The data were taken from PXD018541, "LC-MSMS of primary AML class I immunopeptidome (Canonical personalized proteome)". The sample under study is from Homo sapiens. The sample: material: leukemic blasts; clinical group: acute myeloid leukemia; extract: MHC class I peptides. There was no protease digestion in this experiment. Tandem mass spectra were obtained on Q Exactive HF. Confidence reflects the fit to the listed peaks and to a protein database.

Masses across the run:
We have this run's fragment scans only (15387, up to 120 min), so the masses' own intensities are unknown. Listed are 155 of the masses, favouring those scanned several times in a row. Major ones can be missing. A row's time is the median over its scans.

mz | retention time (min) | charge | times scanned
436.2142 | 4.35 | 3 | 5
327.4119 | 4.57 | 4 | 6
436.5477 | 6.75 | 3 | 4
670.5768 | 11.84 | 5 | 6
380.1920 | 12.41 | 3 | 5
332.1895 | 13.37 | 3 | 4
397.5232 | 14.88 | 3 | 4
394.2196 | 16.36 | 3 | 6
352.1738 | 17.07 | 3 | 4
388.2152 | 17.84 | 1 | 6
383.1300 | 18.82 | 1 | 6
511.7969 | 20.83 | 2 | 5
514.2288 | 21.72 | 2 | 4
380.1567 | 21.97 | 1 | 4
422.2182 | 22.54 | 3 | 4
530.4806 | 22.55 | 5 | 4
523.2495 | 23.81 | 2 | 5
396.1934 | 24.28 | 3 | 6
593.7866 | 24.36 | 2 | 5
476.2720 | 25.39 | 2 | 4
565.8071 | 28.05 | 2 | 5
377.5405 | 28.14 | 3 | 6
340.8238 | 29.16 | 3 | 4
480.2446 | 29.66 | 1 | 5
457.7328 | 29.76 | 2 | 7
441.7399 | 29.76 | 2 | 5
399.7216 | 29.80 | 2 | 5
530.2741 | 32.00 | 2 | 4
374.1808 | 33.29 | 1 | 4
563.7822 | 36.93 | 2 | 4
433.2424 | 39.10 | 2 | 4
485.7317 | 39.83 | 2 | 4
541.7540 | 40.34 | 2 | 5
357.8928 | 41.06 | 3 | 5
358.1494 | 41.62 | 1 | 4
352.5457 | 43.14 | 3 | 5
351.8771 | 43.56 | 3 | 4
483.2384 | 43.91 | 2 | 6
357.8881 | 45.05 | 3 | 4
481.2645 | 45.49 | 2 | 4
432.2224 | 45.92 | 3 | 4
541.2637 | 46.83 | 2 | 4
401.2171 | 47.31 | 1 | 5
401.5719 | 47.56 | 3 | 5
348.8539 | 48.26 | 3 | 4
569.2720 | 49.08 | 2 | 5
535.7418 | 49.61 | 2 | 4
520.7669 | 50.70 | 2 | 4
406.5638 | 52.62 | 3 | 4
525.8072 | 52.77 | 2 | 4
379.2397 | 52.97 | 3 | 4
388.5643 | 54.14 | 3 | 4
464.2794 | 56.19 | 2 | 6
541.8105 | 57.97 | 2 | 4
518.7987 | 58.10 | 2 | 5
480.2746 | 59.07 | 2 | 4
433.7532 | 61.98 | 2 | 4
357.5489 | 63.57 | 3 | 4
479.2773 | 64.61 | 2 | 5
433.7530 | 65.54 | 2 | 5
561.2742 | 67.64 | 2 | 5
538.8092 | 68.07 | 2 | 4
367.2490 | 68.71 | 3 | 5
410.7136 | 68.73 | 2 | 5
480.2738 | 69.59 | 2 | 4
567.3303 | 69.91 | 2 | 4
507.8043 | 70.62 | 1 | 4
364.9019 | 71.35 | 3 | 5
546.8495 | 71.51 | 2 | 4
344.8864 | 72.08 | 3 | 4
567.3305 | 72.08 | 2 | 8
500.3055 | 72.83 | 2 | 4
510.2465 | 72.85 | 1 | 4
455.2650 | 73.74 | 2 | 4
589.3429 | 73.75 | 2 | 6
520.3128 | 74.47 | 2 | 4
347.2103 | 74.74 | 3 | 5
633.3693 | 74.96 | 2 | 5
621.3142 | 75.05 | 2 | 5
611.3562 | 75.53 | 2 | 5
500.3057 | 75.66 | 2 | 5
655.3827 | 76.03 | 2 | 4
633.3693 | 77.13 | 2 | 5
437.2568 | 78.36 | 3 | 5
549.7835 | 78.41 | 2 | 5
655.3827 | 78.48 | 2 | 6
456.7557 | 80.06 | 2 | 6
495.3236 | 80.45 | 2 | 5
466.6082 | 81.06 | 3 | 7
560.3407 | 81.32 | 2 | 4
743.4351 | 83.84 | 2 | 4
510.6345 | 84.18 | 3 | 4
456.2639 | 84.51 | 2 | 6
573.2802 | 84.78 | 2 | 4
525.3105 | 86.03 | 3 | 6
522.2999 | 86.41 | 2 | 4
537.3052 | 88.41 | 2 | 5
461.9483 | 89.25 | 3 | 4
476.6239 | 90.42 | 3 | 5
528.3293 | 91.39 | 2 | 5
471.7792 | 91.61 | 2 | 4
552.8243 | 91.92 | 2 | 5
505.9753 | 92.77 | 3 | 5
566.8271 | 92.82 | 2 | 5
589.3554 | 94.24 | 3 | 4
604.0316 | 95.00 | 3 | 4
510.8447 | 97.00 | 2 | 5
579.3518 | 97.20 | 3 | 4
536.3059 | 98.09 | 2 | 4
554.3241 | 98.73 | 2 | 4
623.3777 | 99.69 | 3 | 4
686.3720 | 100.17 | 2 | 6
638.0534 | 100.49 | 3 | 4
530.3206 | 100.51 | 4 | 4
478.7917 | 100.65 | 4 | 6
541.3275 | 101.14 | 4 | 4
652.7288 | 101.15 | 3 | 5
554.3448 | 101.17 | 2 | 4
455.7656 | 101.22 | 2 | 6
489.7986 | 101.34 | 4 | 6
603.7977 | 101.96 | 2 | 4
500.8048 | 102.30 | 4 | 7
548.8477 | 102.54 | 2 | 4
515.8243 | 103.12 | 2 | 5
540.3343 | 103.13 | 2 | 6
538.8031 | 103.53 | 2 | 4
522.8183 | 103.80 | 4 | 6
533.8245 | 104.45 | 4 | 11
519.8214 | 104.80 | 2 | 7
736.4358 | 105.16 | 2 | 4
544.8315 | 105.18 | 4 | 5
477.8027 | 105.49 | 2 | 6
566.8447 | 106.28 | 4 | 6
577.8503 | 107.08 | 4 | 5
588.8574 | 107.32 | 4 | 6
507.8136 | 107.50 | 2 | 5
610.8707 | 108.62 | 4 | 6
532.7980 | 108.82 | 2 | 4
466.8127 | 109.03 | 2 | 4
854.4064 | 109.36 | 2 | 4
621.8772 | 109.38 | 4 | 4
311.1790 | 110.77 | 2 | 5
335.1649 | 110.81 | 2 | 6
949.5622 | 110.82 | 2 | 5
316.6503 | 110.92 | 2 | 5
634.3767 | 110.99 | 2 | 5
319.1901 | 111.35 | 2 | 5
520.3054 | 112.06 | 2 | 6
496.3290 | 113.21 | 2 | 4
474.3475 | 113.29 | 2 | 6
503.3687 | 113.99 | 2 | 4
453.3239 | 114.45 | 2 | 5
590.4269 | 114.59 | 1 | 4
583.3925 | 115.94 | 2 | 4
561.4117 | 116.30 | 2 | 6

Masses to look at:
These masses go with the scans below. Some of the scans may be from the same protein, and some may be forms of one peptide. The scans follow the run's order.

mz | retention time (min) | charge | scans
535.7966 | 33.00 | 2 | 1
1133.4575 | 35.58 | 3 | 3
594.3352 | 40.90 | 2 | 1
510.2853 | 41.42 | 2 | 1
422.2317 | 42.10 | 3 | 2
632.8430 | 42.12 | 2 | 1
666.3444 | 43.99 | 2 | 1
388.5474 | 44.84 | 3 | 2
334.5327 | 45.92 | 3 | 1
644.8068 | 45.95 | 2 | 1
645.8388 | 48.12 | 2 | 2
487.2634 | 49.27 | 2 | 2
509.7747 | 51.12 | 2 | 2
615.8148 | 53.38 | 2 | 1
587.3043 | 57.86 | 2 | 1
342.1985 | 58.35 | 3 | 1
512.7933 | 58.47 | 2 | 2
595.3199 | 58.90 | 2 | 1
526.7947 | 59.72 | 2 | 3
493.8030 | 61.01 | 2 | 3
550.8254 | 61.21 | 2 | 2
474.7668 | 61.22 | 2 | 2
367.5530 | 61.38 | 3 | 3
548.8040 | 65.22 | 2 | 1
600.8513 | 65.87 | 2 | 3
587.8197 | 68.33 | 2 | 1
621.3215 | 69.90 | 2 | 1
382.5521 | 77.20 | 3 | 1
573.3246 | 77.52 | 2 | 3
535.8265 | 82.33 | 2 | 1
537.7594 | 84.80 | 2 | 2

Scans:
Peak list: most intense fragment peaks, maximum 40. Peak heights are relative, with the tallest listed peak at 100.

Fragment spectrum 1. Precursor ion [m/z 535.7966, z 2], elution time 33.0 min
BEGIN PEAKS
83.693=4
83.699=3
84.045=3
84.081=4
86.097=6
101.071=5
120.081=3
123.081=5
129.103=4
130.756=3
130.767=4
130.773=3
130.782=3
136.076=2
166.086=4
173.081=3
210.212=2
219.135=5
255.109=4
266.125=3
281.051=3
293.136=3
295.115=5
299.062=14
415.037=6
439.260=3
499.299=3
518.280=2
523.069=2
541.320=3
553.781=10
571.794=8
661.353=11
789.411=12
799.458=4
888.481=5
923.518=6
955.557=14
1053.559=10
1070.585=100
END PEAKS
Fragment matches: y1 +F (166.086); y6 (799.458); y7 +R (955.557); b4 (541.320); b2-NH3 (255.109); b5-NH3 (661.353); b6-NH3 (789.411); b7-NH3 (888.481); prec (1070.585); immonium Q-NH3 (84.045); immonium L/I (86.097); immonium Q (101.071); immonium F (120.081)
Proposed sequence: DRLRHQVF (confidence 50%); alternatively DRIRHQVF (confidence 50%)
From: Protein unc-80 homolog (UNC80, Q8N2C7) (or a close relative)

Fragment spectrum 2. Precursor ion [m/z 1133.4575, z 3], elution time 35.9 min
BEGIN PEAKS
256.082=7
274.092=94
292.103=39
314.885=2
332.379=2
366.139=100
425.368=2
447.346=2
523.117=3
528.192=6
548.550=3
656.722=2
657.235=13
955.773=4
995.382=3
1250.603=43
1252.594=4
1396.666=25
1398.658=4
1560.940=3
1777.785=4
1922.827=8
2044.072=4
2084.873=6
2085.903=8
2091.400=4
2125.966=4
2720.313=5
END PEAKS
Fragment matches: nothing assigned
Proposed sequence: none found

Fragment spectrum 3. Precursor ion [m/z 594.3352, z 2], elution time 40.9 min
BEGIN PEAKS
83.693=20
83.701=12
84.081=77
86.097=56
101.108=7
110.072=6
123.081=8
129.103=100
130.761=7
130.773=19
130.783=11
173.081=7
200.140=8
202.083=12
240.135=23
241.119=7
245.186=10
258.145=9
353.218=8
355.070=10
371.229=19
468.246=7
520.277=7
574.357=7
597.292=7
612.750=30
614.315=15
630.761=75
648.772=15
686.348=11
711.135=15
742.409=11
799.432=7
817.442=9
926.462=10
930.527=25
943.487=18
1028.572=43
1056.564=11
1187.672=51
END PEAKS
Fragment matches: y2 +IL (245.186); y5 +KSN (574.357); y7 +NE (817.442); y8 +I (930.527); b2 +KE (258.145); b3 +I (371.229); b5 +NE (614.315); b6 +K (742.409); b8 +SN (943.487); b9 +I (1056.564); y7-H2O (799.432); b2-H2O (240.135); b2-NH3 (241.119); b3-H2O (353.218); b4-NH3 (468.246); b5-NH3 (597.292); b8-NH3 (926.462); b9-NH3++ (520.277); a1 (101.108); a9 (1028.572); prec (1187.672); immonium K-NH3 (84.081); immonium L/I (86.097)
Proposed sequence: KEINEKSNIL (confidence 99%)
From: Structural maintenance of chromosomes protein 4 (SMC4, Q9NTJ3)

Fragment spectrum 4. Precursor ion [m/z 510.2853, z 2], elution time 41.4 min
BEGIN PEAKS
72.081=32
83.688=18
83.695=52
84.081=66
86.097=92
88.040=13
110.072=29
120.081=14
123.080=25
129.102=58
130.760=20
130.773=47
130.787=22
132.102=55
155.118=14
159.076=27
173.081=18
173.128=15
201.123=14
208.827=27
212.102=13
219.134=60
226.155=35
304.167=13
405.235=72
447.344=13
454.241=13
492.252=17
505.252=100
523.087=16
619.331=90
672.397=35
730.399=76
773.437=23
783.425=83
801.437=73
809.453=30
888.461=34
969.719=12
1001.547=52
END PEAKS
Fragment matches: y1 +L (132.102); y2 +S (219.134); b4 (505.252); b6 +PK (730.399); b7 +A (801.437); b8 +S (888.461); y2-H2O (201.123); b7-H2O (783.425); a7 (773.437); immonium K-NH3 (84.081); immonium L/I (86.097); immonium F (120.081)
Proposed sequence: NRFSPKASL (confidence 99%)
From: Tudor domain-containing protein 7 (TDRD7, Q8NHU6)

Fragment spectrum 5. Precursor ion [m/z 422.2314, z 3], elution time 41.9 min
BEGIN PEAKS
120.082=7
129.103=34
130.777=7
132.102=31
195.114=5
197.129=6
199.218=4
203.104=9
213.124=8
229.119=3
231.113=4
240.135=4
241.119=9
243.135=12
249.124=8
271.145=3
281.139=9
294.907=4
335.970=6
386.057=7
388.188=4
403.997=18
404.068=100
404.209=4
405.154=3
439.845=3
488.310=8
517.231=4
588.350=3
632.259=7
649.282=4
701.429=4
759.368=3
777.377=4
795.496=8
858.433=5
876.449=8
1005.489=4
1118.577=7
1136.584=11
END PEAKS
Fragment matches: y1 +L (132.102); y4 +KVE (488.310); y9 (1136.584); b5 (649.282); b6 +K (777.377); y2-H2O (243.135); y9-H2O (1118.577); b2-H2O (240.135); b2-NH3 (241.119); b3-NH3 (388.188); b4-NH3 (517.231); b5-NH3 (632.259); b6-H2O (759.368); immonium F (120.082)
Proposed sequence: KEFEDKKVEL (confidence 90%)
From: Sin3 histone deacetylase corepressor complex component SDS3 (SUDS3, Q9H7L9)

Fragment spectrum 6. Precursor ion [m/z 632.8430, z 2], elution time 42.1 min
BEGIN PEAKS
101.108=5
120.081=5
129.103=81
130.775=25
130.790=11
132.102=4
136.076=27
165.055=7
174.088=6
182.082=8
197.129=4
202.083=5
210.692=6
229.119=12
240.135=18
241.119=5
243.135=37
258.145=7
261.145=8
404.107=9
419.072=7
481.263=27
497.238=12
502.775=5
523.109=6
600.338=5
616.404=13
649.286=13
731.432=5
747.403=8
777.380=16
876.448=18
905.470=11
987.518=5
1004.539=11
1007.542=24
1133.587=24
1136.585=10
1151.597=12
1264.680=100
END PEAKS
Same neutral mass as scan 5, in a different charge state and at about the same time. Shared peaks include scan 5's b5, b6, y1 and y9.
Fragment matches: y1 +L (132.102); y2 +E (261.145); y5 +KKV (616.404); y6 +D (731.432); y8 +FE (1007.542); y9 +E (1136.585); b2 +KE (258.145); b5 +FED (649.286); b6 +K (777.380); b7 +K (905.470); b8 +V (1004.539); b8++ (502.775); b9 +E (1133.587); y2-H2O (243.135); b2-H2O (240.135); b2-NH3 (241.119); b8-NH3 (987.518); a1 (101.108); prec (1264.680); immonium F (120.081)
Proposed sequence: KEFEDKKVEL (confidence 99%)
From: Sin3 histone deacetylase corepressor complex component SDS3 (SUDS3, Q9H7L9)

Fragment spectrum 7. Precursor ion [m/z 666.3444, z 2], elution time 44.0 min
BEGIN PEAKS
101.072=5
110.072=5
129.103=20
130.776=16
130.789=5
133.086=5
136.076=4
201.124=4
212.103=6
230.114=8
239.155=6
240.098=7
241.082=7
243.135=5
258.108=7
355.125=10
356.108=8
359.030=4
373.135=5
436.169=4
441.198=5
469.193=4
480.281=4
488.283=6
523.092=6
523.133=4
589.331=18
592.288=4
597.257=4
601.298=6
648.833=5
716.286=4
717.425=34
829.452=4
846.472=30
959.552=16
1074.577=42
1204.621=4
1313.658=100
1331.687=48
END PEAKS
Fragment matches: y4 (488.283); y5 +T (589.331); y6 +K (717.425); y7 +E (846.472); y8 +L (959.552); y8++ (480.281); y9 +D (1074.577); b2 +QE (258.108); b3 +D (373.135); y2-H2O (243.135); b2-H2O (240.098); b2-NH3 (241.082); b3-H2O (355.125); b3-NH3 (356.108); b4-NH3 (469.193); b5-H2O (597.257); b10-NH3++ (592.288); a1 (101.072); a2 (230.114); prec (1331.687)
Proposed sequence: QEDLEKTRAEL (confidence 99%)
From: Moesin (MSN, P26038)

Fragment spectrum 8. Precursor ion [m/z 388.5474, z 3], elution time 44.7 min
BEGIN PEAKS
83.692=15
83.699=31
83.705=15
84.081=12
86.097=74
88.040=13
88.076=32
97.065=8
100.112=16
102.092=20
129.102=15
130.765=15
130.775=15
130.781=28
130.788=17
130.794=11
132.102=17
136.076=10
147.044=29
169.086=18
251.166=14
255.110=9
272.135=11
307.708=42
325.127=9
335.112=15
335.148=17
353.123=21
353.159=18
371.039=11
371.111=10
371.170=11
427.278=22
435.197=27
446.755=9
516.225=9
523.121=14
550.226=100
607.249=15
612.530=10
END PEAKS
Fragment matches: y1 +L (132.102); y5++ (307.708); y7++ +YD (446.755); b2 +DR (272.135); b3 +Y (435.197); b4 +D (550.226); b5 +G (607.249); y3-NH3 (427.278); b2-NH3 (255.110); a1 (88.040); immonium L/I (86.097); immonium Y (136.076)
Proposed sequence: DRYDGLRRL (confidence 99%)
From: DDB1- and CUL4-associated factor 1 (DCAF1, Q9Y4B6)

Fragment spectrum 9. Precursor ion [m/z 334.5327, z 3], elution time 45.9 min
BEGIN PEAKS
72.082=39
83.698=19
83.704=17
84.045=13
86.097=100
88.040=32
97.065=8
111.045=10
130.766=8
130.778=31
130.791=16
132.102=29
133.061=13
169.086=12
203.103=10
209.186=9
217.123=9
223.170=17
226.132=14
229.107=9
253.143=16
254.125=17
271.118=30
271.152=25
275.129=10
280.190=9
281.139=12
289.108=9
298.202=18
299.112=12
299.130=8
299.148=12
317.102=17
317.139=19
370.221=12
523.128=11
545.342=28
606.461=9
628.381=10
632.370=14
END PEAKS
Fragment matches: y1 +L (132.102); y5 (545.342); y6 +S (632.370); b2 +NR (271.152); b3 +V (370.221); b2-H2O (253.143); b2-NH3 (254.125); immonium V (72.082); immonium L/I (86.097)
Proposed sequence: NRVSSRLGL (confidence 98%)
From: Origin recognition complex subunit 1 (ORC1, Q13415)

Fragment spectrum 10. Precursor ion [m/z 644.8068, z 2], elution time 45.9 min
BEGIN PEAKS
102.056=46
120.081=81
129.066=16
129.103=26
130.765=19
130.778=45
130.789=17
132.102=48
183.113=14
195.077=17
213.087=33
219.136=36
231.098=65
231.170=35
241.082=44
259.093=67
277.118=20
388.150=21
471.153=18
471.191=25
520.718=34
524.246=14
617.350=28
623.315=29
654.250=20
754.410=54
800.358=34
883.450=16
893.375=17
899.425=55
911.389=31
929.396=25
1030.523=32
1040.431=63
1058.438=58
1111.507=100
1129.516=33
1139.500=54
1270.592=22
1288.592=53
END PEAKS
Fragment matches: y1 +L (132.102); y2 +V (231.170); y5 +KEE (617.350); y6 +H (754.410); y7 +E (883.450); y8 +F (1030.523); b2 +EE (259.093); b6 (800.358); b7 +E (929.396); b8 +E (1058.438); b2-H2O (241.082); b3-H2O (388.150); b5-H2O (654.250); b7-H2O (911.389); b8-H2O (1040.431); b8-H2O++ (520.718); b9-H2O (1139.500); a1 (102.056); a2 (231.098); internal EF (277.118); internal EHKE (524.246); immonium F (120.081)
Proposed sequence: EEFEHKEEVL (confidence 99%)
From: Guanine nucleotide-binding protein-like 3-like protein (GNL3L, Q9NVN8)

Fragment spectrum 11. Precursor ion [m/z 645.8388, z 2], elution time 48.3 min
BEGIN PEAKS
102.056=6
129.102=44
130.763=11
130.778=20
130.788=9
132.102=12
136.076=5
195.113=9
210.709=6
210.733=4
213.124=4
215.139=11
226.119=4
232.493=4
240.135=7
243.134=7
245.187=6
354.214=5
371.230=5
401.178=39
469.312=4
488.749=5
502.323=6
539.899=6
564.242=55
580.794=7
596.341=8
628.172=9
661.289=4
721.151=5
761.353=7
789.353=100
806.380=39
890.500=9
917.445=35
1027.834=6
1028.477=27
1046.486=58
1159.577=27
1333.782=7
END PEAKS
Fragment matches: y1 +L (132.102); y2 +I (245.187); y4 +KE (502.323); y7 +YPQ (890.500); b3 +RED (401.178); b4 +Y (564.242); b5 +P (661.289); b6 +Q (789.353); b7 +K (917.445); b8 +E (1046.486); b9 +I (1159.577); b8-H2O (1028.477); a6 (761.353); internal EI-CO (215.139); internal PQ (226.119); internal EI (243.134); internal PQK (354.214); internal KEI (371.230); internal PQKEI (596.341); immonium E (102.056); immonium Y (136.076)
Proposed sequence: REDYPQKEIL (confidence 99%)
From: Beta-citrylglutamate synthase B (RIMKLB, Q9ULI2)

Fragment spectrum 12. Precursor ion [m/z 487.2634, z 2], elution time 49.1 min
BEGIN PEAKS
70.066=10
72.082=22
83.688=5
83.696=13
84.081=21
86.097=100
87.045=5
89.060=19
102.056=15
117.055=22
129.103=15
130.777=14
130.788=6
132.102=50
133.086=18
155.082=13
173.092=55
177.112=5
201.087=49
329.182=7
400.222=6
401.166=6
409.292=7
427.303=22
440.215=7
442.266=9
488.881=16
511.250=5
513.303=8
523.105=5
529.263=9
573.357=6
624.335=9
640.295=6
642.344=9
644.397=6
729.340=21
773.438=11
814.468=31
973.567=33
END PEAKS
Fragment matches: y1 +L (132.102); y5 (573.357); y6 +A (644.397); y7 +E (773.438); b2 +AE (201.087); b4 +EA (401.166); b5 +K (529.263); b7 +EA (729.340); b5-H2O (511.250); b6-H2O (640.295); a2 (173.092); internal EAK (329.182); internal KEAL (442.266); immonium K-NH3 (84.081); immonium L/I (86.097); immonium E (102.056)
Proposed sequence: AEEAKEALL (confidence 99%)
From: Moesin (MSN, P26038)

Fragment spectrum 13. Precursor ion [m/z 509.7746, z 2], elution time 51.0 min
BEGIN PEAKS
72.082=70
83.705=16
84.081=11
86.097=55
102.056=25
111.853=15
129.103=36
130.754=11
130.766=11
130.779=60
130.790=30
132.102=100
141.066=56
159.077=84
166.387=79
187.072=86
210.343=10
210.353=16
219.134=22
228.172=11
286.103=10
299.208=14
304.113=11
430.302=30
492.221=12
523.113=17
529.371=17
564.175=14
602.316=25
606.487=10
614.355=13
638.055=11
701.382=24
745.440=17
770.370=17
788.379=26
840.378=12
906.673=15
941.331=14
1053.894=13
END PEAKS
Fragment matches: y1 +L (132.102); y4 +KAV (430.302); y5 +V (529.371); y7 +SE (745.440); b2 +GE (187.072); b8 (788.379); b8-H2O (770.370); a2 (159.077); internal VK (228.172); internal ESS-H2O (286.103); internal VKA (299.208); internal ESS (304.113); immonium V (72.082); immonium K-NH3 (84.081); immonium L/I (86.097); immonium E (102.056)
Proposed sequence: GESSEVKAVL (confidence 99%)
From: DNA nucleotidylexotransferase (DNTT, P04053)

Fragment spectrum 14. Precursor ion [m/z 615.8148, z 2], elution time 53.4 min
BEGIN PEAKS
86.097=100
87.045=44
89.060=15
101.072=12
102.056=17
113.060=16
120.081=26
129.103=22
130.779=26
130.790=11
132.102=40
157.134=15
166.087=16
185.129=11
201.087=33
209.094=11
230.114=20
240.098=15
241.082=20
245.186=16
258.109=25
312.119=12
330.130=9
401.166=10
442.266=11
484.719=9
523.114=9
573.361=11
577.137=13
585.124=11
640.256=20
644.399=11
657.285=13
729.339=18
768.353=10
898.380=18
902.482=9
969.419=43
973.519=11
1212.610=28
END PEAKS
Relative to scan 12, this peptide measures about 257.10 Da heavier. Shared peaks include that scan's y1, y5 and y6.
Fragment matches: y1 +L (132.102); y2 +L (245.186); y5 +KEA (573.361); y6 +A (644.399); y8 +EE (902.482); y9 +A (973.519); b2 +QE (258.109); b2-H2O (240.098); b2-NH3 (241.082); b3-NH3 (312.119); b6-H2O (640.256); b7-H2O (768.353); b8-NH3 (898.380); b9-NH3 (969.419); b9-H2O++ (484.719); a1 (101.072); a2 (230.114); internal AL-CO (157.134); internal AL (185.129); internal EA (201.087); internal EAE (330.130); internal AEEA (401.166); internal KEAL (442.266); immonium L/I (86.097); immonium E (102.056)
Proposed sequence: QEAEEAKEALL (confidence 99%)
From: Moesin (MSN, P26038)

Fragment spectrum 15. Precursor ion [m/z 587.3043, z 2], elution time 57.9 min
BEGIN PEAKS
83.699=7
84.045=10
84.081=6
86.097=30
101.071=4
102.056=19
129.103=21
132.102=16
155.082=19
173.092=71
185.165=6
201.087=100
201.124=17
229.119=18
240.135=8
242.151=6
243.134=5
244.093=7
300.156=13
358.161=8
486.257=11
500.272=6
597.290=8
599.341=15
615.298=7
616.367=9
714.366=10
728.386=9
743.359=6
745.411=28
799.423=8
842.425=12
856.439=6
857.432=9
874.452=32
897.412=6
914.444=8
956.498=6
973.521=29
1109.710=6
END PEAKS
Fragment matches: y1 +L (132.102); y5 (616.367); y6 +E (745.411); y7 +E (874.452); y8 +V (973.521); b2 +AE (201.087); b3 +V (300.156); b7 (799.423); b8 +D (914.444); y2-H2O (242.151); y2-NH3 (243.134); y3-NH3 (358.161); y5-NH3 (599.341); y6-NH3 (728.386); y7-H2O (856.439); y7-NH3 (857.432); y8-NH3 (956.498); a2 (173.092); internal EV-CO (201.124); internal EV (229.119); internal DQ (244.093); internal VEEK (486.257); internal EEKI (500.272); immonium E-H2O (84.045); immonium K-NH3 (84.081); immonium L/I (86.097); immonium Q (101.071); immonium E (102.056)
Proposed sequence: AEVEEKIDQL (confidence 99%)
From: Sorting nexin-2 (SNX2, O60749)

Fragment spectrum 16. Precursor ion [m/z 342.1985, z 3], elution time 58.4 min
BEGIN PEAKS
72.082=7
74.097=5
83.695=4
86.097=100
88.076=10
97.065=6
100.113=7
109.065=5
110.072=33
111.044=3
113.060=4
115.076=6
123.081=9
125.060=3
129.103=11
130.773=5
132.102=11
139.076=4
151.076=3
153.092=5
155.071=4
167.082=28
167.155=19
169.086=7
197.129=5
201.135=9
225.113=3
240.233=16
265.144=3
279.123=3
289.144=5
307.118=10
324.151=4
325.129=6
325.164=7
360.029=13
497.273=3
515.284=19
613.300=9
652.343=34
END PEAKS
Fragment matches: y1 +L (132.102); b5 (515.284); b6 +H (652.343); b5-H2O (497.273); immonium V (72.082); immonium L/I (86.097); immonium H (110.072)
Proposed sequence: KEASVHIQL (confidence 90%)
From: Integrin alpha-4 (ITGA4, P13612)

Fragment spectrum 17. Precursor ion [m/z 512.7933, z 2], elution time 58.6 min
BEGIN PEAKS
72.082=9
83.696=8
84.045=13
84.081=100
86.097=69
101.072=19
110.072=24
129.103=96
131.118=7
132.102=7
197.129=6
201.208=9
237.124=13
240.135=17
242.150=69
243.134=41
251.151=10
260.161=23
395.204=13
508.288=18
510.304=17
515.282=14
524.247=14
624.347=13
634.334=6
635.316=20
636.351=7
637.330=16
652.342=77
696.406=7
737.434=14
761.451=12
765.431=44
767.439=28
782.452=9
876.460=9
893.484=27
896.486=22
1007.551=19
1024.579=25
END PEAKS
The same neutral mass as scan 16, at another charge and at about the same time. The peaks in common include that scan's b5, b6 and y1.
Fragment matches: y1 +L (132.102); y2 +Q (260.161); y4 +HI (510.304); y6 +SV (696.406); y7 +A (767.439); y8 +E (896.486); b5 (515.282); b6 +H (652.342); b7 +I (765.431); b8 +Q (893.484); y2-H2O (242.150); y2-NH3 (243.134); b2-H2O (240.135); b6-H2O (634.334); b6-NH3 (635.316); b8-NH3 (876.460); a6 (624.347); a7 (737.434); prec (1024.579); internal HI (251.151); internal ASVH (395.204); immonium V (72.082); immonium E-H2O (84.045); immonium K-NH3 (84.081); immonium L/I (86.097); immonium Q (101.072); immonium H (110.072)
Proposed sequence: KEASVHIQL (confidence 99%)
From: Integrin alpha-4 (ITGA4, P13612)

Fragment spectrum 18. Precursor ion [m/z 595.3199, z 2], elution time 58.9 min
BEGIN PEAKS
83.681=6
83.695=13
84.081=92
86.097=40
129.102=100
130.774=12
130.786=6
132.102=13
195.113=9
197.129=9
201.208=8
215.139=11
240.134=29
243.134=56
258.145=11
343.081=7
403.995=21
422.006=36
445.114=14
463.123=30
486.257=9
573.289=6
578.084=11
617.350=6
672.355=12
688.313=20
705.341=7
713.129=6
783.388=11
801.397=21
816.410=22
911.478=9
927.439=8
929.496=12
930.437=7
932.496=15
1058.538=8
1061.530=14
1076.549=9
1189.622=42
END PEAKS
Fragment matches: y1 +L (132.102); y5 (617.350); y8 +SVE (932.496); y9 +E (1061.530); b2 +KE (258.145); b5 +SVE (573.289); b6 +D (688.313); b7 +K (816.410); b8 +L (929.496); b9 +E (1058.538); y2-H2O (243.134); b2-H2O (240.134); b8-H2O (911.478); internal EDKL (486.257); immonium K-NH3 (84.081); immonium L/I (86.097)
Proposed sequence: KESVEDKLEL (confidence 99%)
From: THO complex subunit 7 (THOC7, Q6I9Y2)

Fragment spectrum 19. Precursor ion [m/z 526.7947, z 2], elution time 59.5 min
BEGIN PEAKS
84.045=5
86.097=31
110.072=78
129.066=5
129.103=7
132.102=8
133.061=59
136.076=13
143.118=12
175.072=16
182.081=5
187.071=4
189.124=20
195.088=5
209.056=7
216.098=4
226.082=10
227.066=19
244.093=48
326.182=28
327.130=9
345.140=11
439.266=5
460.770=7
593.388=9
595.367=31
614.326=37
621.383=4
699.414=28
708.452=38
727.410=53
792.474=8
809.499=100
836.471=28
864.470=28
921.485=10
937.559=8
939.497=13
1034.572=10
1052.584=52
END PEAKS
Fragment matches: y1 +L (132.102); y2 +G (189.124); y3 +H (326.182); y4 +I (439.266); y5 +R (595.367); y6 +I (708.452); y7 +T (809.499); y8 +Q (937.559); b2 +DQ (244.093); b3 +T (345.140); b5 +IR (614.326); b6 +I (727.410); b7 +H (864.470); b8 +G (921.485); y7-NH3 (792.474); y8-NH3++ (460.770); b2-H2O (226.082); b2-NH3 (227.066); b3-H2O (327.130); a2 (216.098); a6 (699.414); a7 (836.471); prec (1052.584); internal HG (195.088); immonium Q-NH3 (84.045); immonium L/I (86.097); immonium H (110.072)
Proposed sequence: DQTIRIHGL (confidence 99%)
From: WD40 repeat-containing protein SMU1 (SMU1, Q2TAY7)

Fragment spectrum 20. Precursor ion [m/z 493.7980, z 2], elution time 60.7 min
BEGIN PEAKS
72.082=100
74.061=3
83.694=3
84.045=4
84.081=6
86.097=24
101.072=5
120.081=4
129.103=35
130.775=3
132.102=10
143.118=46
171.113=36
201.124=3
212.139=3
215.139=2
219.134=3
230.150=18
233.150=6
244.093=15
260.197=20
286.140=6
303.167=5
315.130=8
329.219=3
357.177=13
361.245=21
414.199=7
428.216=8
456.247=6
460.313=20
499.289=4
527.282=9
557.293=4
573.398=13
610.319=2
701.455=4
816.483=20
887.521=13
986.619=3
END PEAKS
Fragment matches: y1 +L (132.102); y2 +K (260.197); y3 +T (361.245); y4 +V (460.313); y5 +I (573.398); y6 +Q (701.455); y7 +D (816.483); y8 +A (887.521); b2 +VA (171.113); b3 +D (286.140); b4 +Q (414.199); b5 +I (527.282); a2 (143.118); a5 (499.289); internal VT (201.124); internal TK-H2O (212.139); internal TK (230.150); internal DQ (244.093); internal ADQ (315.130); internal VTK (329.219); internal DQI (357.177); internal ADQI (428.216); internal DQIV (456.247); immonium V (72.082); immonium T (74.061); immonium Q-NH3 (84.045); immonium K-NH3 (84.081); immonium L/I (86.097); immonium Q (101.072)
Proposed sequence: VADQIVTKL (confidence 99%)
From: DNA topoisomerase 2-alpha (TOP2A, P11388)

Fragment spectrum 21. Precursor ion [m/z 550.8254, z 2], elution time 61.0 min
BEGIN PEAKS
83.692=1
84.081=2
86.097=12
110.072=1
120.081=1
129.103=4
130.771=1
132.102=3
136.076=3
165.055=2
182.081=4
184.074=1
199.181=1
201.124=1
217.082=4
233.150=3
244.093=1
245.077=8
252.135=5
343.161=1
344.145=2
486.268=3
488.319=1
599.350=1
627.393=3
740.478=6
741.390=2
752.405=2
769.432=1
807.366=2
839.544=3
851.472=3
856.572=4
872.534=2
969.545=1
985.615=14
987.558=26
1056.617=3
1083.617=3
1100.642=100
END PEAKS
Fragment matches: y1 +L (132.102); y2 +T (233.150); y4 +RV (488.319); y7 +VLR (856.572); y8 +E (985.615); b2 +DE (245.077); b3 +V (344.145); b6 +LRR (769.432); b8 +VT (969.545); y5-NH3 (627.393); y6-NH3 (740.478); y7-NH3 (839.544); b6-NH3 (752.405); b7-NH3 (851.472); a2 (217.082); prec (1100.642); immonium L/I (86.097)
Proposed sequence: DEVLRRVTL (confidence 99%)
From: GEM-interacting protein (GMIP, Q9P107)

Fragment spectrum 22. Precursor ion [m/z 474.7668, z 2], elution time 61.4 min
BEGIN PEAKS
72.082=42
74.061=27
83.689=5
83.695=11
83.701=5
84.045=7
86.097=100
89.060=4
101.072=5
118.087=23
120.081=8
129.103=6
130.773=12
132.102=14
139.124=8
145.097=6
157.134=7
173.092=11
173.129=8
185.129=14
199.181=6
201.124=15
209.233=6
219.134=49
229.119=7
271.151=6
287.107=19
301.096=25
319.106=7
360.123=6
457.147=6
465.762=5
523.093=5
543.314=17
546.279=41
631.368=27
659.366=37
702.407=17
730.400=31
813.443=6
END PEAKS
Fragment matches: y1 +V (118.087); y2 +T (219.134); b2 +NR (271.151); b4 +FQ (546.279); b5 +I (659.366); b6 +A (730.400); y2-H2O (201.124); b7-H2O (813.443); a5 (631.368); a6 (702.407); prec-H2O++ (465.762); internal AT-CO (145.097); internal IA-CO (157.134); internal AT (173.092); internal IA (185.129); immonium V (72.082); immonium T (74.061); immonium Q-NH3 (84.045); immonium L/I (86.097); immonium Q (101.072); immonium F (120.081)
Proposed sequence: NRFQIATV (confidence 98%)
From: Proteasome subunit beta type-4 (PSMB4, P28070)

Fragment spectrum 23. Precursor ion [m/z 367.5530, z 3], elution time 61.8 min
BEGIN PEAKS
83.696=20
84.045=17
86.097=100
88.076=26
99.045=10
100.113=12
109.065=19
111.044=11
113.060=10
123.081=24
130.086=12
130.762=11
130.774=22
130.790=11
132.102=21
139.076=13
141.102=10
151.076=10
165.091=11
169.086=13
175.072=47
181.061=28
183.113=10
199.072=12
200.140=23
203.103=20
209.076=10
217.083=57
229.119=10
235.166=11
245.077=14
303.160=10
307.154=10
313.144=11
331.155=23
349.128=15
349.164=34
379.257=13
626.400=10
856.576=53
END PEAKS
The same neutral mass as scan 21, in a different charge state. Shared peaks include scan 21's b2, y1 and y7.
Fragment matches: y1 +L (132.102); y6++ (379.257); y7 +V (856.576); b2 +DE (245.077); y5-H2O (626.400); a2 (217.083); immonium E-H2O (84.045); immonium L/I (86.097)
Proposed sequence: DEVLRRVTL (confidence 90%)
From: GEM-interacting protein (GMIP, Q9P107)

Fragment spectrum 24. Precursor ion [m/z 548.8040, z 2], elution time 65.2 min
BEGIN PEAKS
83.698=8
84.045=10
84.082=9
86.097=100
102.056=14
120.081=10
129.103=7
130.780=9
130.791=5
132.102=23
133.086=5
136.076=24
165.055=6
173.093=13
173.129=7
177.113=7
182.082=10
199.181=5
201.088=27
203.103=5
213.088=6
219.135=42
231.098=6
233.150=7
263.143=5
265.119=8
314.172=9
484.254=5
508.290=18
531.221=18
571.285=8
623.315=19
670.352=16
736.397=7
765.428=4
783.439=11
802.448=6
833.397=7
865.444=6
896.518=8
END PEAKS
Fragment matches: y1 +L (132.102); y2 +S (219.135); y5 +HGA (484.254); y6 +S (571.285); y7 +V (670.352); y8 +L (783.439); y9 +L (896.518); b2 +AE (201.088); b3 +L (314.172); y8-H2O (765.428); a2 (173.093); immonium E-H2O (84.045); immonium L/I (86.097); immonium E (102.056)
Proposed sequence: AELLVSHGASL (confidence 99%)
From: Protein phosphatase 1 regulatory inhibitor subunit 16B (PPP1R16B, Q96T49)
Another precursor seems to contribute: ETELDGLRY, 2+, precursor 548.27. Ions: y1 (182.082); b2 (231.098); y4 (508.290); y5 (623.315); y6 (736.397); y7 (865.444)

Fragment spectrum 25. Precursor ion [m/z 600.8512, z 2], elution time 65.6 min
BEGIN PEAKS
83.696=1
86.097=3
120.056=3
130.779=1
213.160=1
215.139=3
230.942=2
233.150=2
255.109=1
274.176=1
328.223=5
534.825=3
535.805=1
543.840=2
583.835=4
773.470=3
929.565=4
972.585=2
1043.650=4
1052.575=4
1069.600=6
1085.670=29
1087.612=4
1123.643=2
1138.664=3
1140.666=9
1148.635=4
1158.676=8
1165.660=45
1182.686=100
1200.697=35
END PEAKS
Fragment matches: y2 +TL (233.150); y6 (773.470); y7 +R (929.565); y8 +R (1085.670); b8 (1069.600); y2-H2O (215.139); y8-NH3++ (534.825); b2-NH3 (255.109); b8-NH3 (1052.575); prec (1200.697); immonium L/I (86.097)
Proposed sequence: DRRWRVVTL (confidence 99%)
From: Structural maintenance of chromosomes protein 4 (SMC4, Q9NTJ3)

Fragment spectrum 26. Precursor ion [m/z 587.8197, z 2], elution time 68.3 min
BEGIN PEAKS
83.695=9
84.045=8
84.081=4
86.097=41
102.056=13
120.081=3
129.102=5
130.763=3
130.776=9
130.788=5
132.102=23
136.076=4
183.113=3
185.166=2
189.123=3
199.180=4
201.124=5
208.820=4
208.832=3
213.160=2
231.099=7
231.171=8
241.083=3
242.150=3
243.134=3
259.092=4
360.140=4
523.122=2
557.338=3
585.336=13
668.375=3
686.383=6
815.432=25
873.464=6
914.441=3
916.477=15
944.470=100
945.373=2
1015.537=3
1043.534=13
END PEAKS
Fragment matches: y1 +L (132.102); y2 +V (231.171); b5 (585.336); b6 +T (686.383); b7 +E (815.432); b8 +E (944.470); b9 +V (1043.534); y2-H2O (213.160); b6-H2O (668.375); a5 (557.338); a8 (916.477); internal VT-H2O (183.113); internal VT (201.124); internal TE (231.099); internal EE-H2O (241.083); internal EE (259.092); internal TEE (360.140); immonium E-H2O (84.045); immonium L/I (86.097); immonium E (102.056)
Proposed sequence: SERLVTEEVL (confidence 99%)
From: Zinc finger protein 131 (ZNF131, P52739)

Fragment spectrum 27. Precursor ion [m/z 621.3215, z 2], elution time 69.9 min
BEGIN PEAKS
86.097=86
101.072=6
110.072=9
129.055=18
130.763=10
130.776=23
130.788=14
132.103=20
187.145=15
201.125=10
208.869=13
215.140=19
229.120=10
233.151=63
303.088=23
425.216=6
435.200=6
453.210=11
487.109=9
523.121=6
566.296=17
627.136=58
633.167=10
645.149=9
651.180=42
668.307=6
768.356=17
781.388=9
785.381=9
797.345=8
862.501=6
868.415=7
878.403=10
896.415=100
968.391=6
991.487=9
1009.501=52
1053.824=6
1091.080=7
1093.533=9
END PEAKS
Fragment matches: y1 +L (132.103); y2 +T (233.151); b2 +VE (229.120); b4 +SH (453.210); b5 +L (566.296); b7 +SD (768.356); b8 +Q (896.415); b9 +L (1009.501); y2-H2O (215.140); b4-H2O (435.200); b8-H2O (878.403); b9-H2O (991.487); a2 (201.125); a4 (425.216); a8 (868.415); immonium L/I (86.097); immonium Q (101.072); immonium H (110.072)
Proposed sequence: VESHLSDQLTL (confidence 99%)
From: ER membrane protein complex subunit 10 (EMC10, Q5UCC4)

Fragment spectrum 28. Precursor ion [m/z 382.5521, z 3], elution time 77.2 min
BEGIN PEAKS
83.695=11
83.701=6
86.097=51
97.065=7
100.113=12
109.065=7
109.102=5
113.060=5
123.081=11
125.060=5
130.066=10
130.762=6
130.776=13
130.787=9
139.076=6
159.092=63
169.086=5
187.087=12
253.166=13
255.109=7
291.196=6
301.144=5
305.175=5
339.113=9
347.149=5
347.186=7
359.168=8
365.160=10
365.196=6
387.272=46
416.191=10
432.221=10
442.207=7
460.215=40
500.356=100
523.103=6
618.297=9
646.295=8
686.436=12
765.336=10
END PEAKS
Fragment matches: y3 +RVI (387.272); y4 +I (500.356); y5 +W (686.436); b3 +DRS (359.168); b4 +T (460.215); b5 +W (646.295); b2-NH3 (255.109); b4-H2O (442.207); a4 (432.221); a5 (618.297); immonium L/I (86.097); immonium W (159.092)
Proposed sequence: DRSTWIRVI (confidence 99%)
From: Rho guanine nucleotide exchange factor 2 (ARHGEF2, Q92974)

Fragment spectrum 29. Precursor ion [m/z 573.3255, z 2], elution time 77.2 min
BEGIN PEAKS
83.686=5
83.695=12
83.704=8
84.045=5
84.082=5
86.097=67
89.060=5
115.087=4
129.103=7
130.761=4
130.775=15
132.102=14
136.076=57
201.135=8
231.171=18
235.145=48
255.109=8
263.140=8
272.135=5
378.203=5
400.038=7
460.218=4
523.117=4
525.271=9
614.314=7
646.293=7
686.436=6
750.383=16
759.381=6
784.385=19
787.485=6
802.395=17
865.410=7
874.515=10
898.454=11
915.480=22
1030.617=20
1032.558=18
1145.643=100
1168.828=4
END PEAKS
The same neutral mass as scan 28, in a different charge state and at about the same time. Recurring here: scan 28's b4, b5 and y5.
Fragment matches: y1 +I (132.102); y2 +V (231.171); y5 +WIR (686.436); y6 +T (787.485); y7 +S (874.515); y8 +R (1030.617); b2 +DR (272.135); b4 +ST (460.218); b5 +W (646.293); b6 +I (759.381); b7 +R (915.480); b2-NH3 (255.109); b7-NH3 (898.454); prec (1145.643); immonium L/I (86.097)
Proposed sequence: DRSTWIRVI (confidence 99%)
From: Rho guanine nucleotide exchange factor 2 (ARHGEF2, Q92974)

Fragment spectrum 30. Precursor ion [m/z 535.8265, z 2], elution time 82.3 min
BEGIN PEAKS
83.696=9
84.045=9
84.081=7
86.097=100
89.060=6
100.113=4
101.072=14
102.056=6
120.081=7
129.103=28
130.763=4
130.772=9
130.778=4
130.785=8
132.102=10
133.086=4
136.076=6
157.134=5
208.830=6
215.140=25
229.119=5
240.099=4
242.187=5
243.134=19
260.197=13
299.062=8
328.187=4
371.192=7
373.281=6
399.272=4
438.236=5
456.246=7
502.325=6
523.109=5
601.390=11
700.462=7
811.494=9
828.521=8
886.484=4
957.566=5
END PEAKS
Fragment matches: y1 +L (132.102); y2 +K (260.197); y3 +I (373.281); y4 +E (502.325); y5 +V (601.390); y6 +V (700.462); y7 +Q (828.521); y8 +E (957.566); b2 +IE (243.134); b3 +Q (371.192); y2-H2O (242.187); y7-NH3 (811.494); a2 (215.140); internal VE (229.119); internal VVE (328.187); internal EQVV (456.246); immonium E-H2O (84.045); immonium K-NH3 (84.081); immonium L/I (86.097); immonium Q (101.072); immonium E (102.056)
Proposed sequence: IEQVVEIKL (confidence 99%)
From: E1A-binding protein p400 (EP400, Q96L91)

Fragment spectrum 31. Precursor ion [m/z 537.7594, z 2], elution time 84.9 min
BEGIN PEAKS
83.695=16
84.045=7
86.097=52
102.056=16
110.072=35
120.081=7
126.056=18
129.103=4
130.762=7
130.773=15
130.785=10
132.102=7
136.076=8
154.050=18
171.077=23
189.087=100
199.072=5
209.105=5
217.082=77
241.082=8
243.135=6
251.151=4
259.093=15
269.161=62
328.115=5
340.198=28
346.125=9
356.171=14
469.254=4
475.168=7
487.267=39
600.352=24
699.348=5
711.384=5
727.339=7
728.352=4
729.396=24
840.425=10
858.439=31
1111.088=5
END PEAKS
Fragment matches: y1 +L (132.102); y2 +H (269.161); y3 +A (340.198); y4 +F (487.267); y5 +I (600.352); y6 +E (729.396); y7 +E (858.439); b2 +SE (217.082); b3 +E (346.125); b4 +E (475.168); y2-H2O (251.151); y4-H2O (469.254); y6-H2O (711.384); y7-H2O (840.425); b2-H2O (199.072); b3-H2O (328.115); a2 (189.087); internal AH (209.105); internal EE-H2O (241.082); internal EI (243.135); internal EE (259.093); internal FAH (356.171); immonium E-H2O (84.045); immonium L/I (86.097); immonium E (102.056); immonium H (110.072); immonium F (120.081)
Proposed sequence: SEEEIFAHL (confidence 99%)
From: DNA nucleotidylexotransferase (DNTT, P04053)

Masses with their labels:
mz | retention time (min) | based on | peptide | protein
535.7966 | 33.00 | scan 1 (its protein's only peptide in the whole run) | DRLRHQVF (I or L uncertain) | UNC80 (or a close relative) (rests on one peptide)
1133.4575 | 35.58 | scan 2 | unknown | -
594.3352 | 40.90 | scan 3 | KEINEKSNIL | SMC4
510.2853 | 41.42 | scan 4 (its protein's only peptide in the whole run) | NRFSPKASL | TDRD7 (rests on one peptide)
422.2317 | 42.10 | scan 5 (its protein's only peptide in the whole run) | KEFEDKKVEL | SUDS3 (rests on one peptide)
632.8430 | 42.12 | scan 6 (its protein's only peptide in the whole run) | KEFEDKKVEL | SUDS3 (rests on one peptide)
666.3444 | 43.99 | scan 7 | QEDLEKTRAEL | MSN
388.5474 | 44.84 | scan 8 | DRYDGLRRL | DCAF1
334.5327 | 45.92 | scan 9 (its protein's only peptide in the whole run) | NRVSSRLGL | ORC1 (rests on one peptide)
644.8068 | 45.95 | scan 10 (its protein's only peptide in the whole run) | EEFEHKEEVL | GNL3L (rests on one peptide)
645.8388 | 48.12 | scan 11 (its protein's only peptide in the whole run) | REDYPQKEIL | RIMKLB (rests on one peptide)
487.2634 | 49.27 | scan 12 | AEEAKEALL | MSN
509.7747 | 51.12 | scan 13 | GESSEVKAVL | DNTT
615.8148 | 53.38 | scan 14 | QEAEEAKEALL | MSN
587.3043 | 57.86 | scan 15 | AEVEEKIDQL | SNX2
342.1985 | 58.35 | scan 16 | KEASVHIQL | ITGA4
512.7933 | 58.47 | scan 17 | KEASVHIQL | ITGA4
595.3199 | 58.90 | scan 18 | KESVEDKLEL | THOC7
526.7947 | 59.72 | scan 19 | DQTIRIHGL | SMU1
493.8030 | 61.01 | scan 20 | VADQIVTKL | TOP2A
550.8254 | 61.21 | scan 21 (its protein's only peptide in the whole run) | DEVLRRVTL | GMIP (rests on one peptide)
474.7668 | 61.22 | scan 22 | NRFQIATV | PSMB4
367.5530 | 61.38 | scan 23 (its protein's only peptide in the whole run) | DEVLRRVTL | GMIP (rests on one peptide)
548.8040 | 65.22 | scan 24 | AELLVSHGASL | PPP1R16B
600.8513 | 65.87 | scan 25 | DRRWRVVTL | SMC4
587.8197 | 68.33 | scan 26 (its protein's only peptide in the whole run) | SERLVTEEVL | ZNF131 (rests on one peptide)
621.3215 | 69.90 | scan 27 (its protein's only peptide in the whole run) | VESHLSDQLTL | EMC10 (rests on one peptide)
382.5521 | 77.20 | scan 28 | DRSTWIRVI | ARHGEF2
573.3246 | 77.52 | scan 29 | DRSTWIRVI | ARHGEF2
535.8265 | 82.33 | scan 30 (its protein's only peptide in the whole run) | IEQVVEIKL | EP400 (rests on one peptide)
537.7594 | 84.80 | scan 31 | SEEEIFAHL | DNTT

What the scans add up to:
- Scans 3 and 25: 2 peptides of Structural maintenance of chromosomes protein 4 (SMC4, Q9NTJ3). These scans cover residues 349-358 and 732-740 of its 1288 residues.
- Scans 7, 12 and 14: 3 peptides of Moesin (MSN, P26038). These scans cover residues 394-404 and 453-463 of its 577 residues.
- Scans 13 and 31: 2 peptides of DNA nucleotidylexotransferase (DNTT, P04053). These scans cover residues 232-241 and 489-497 of its 509 residues.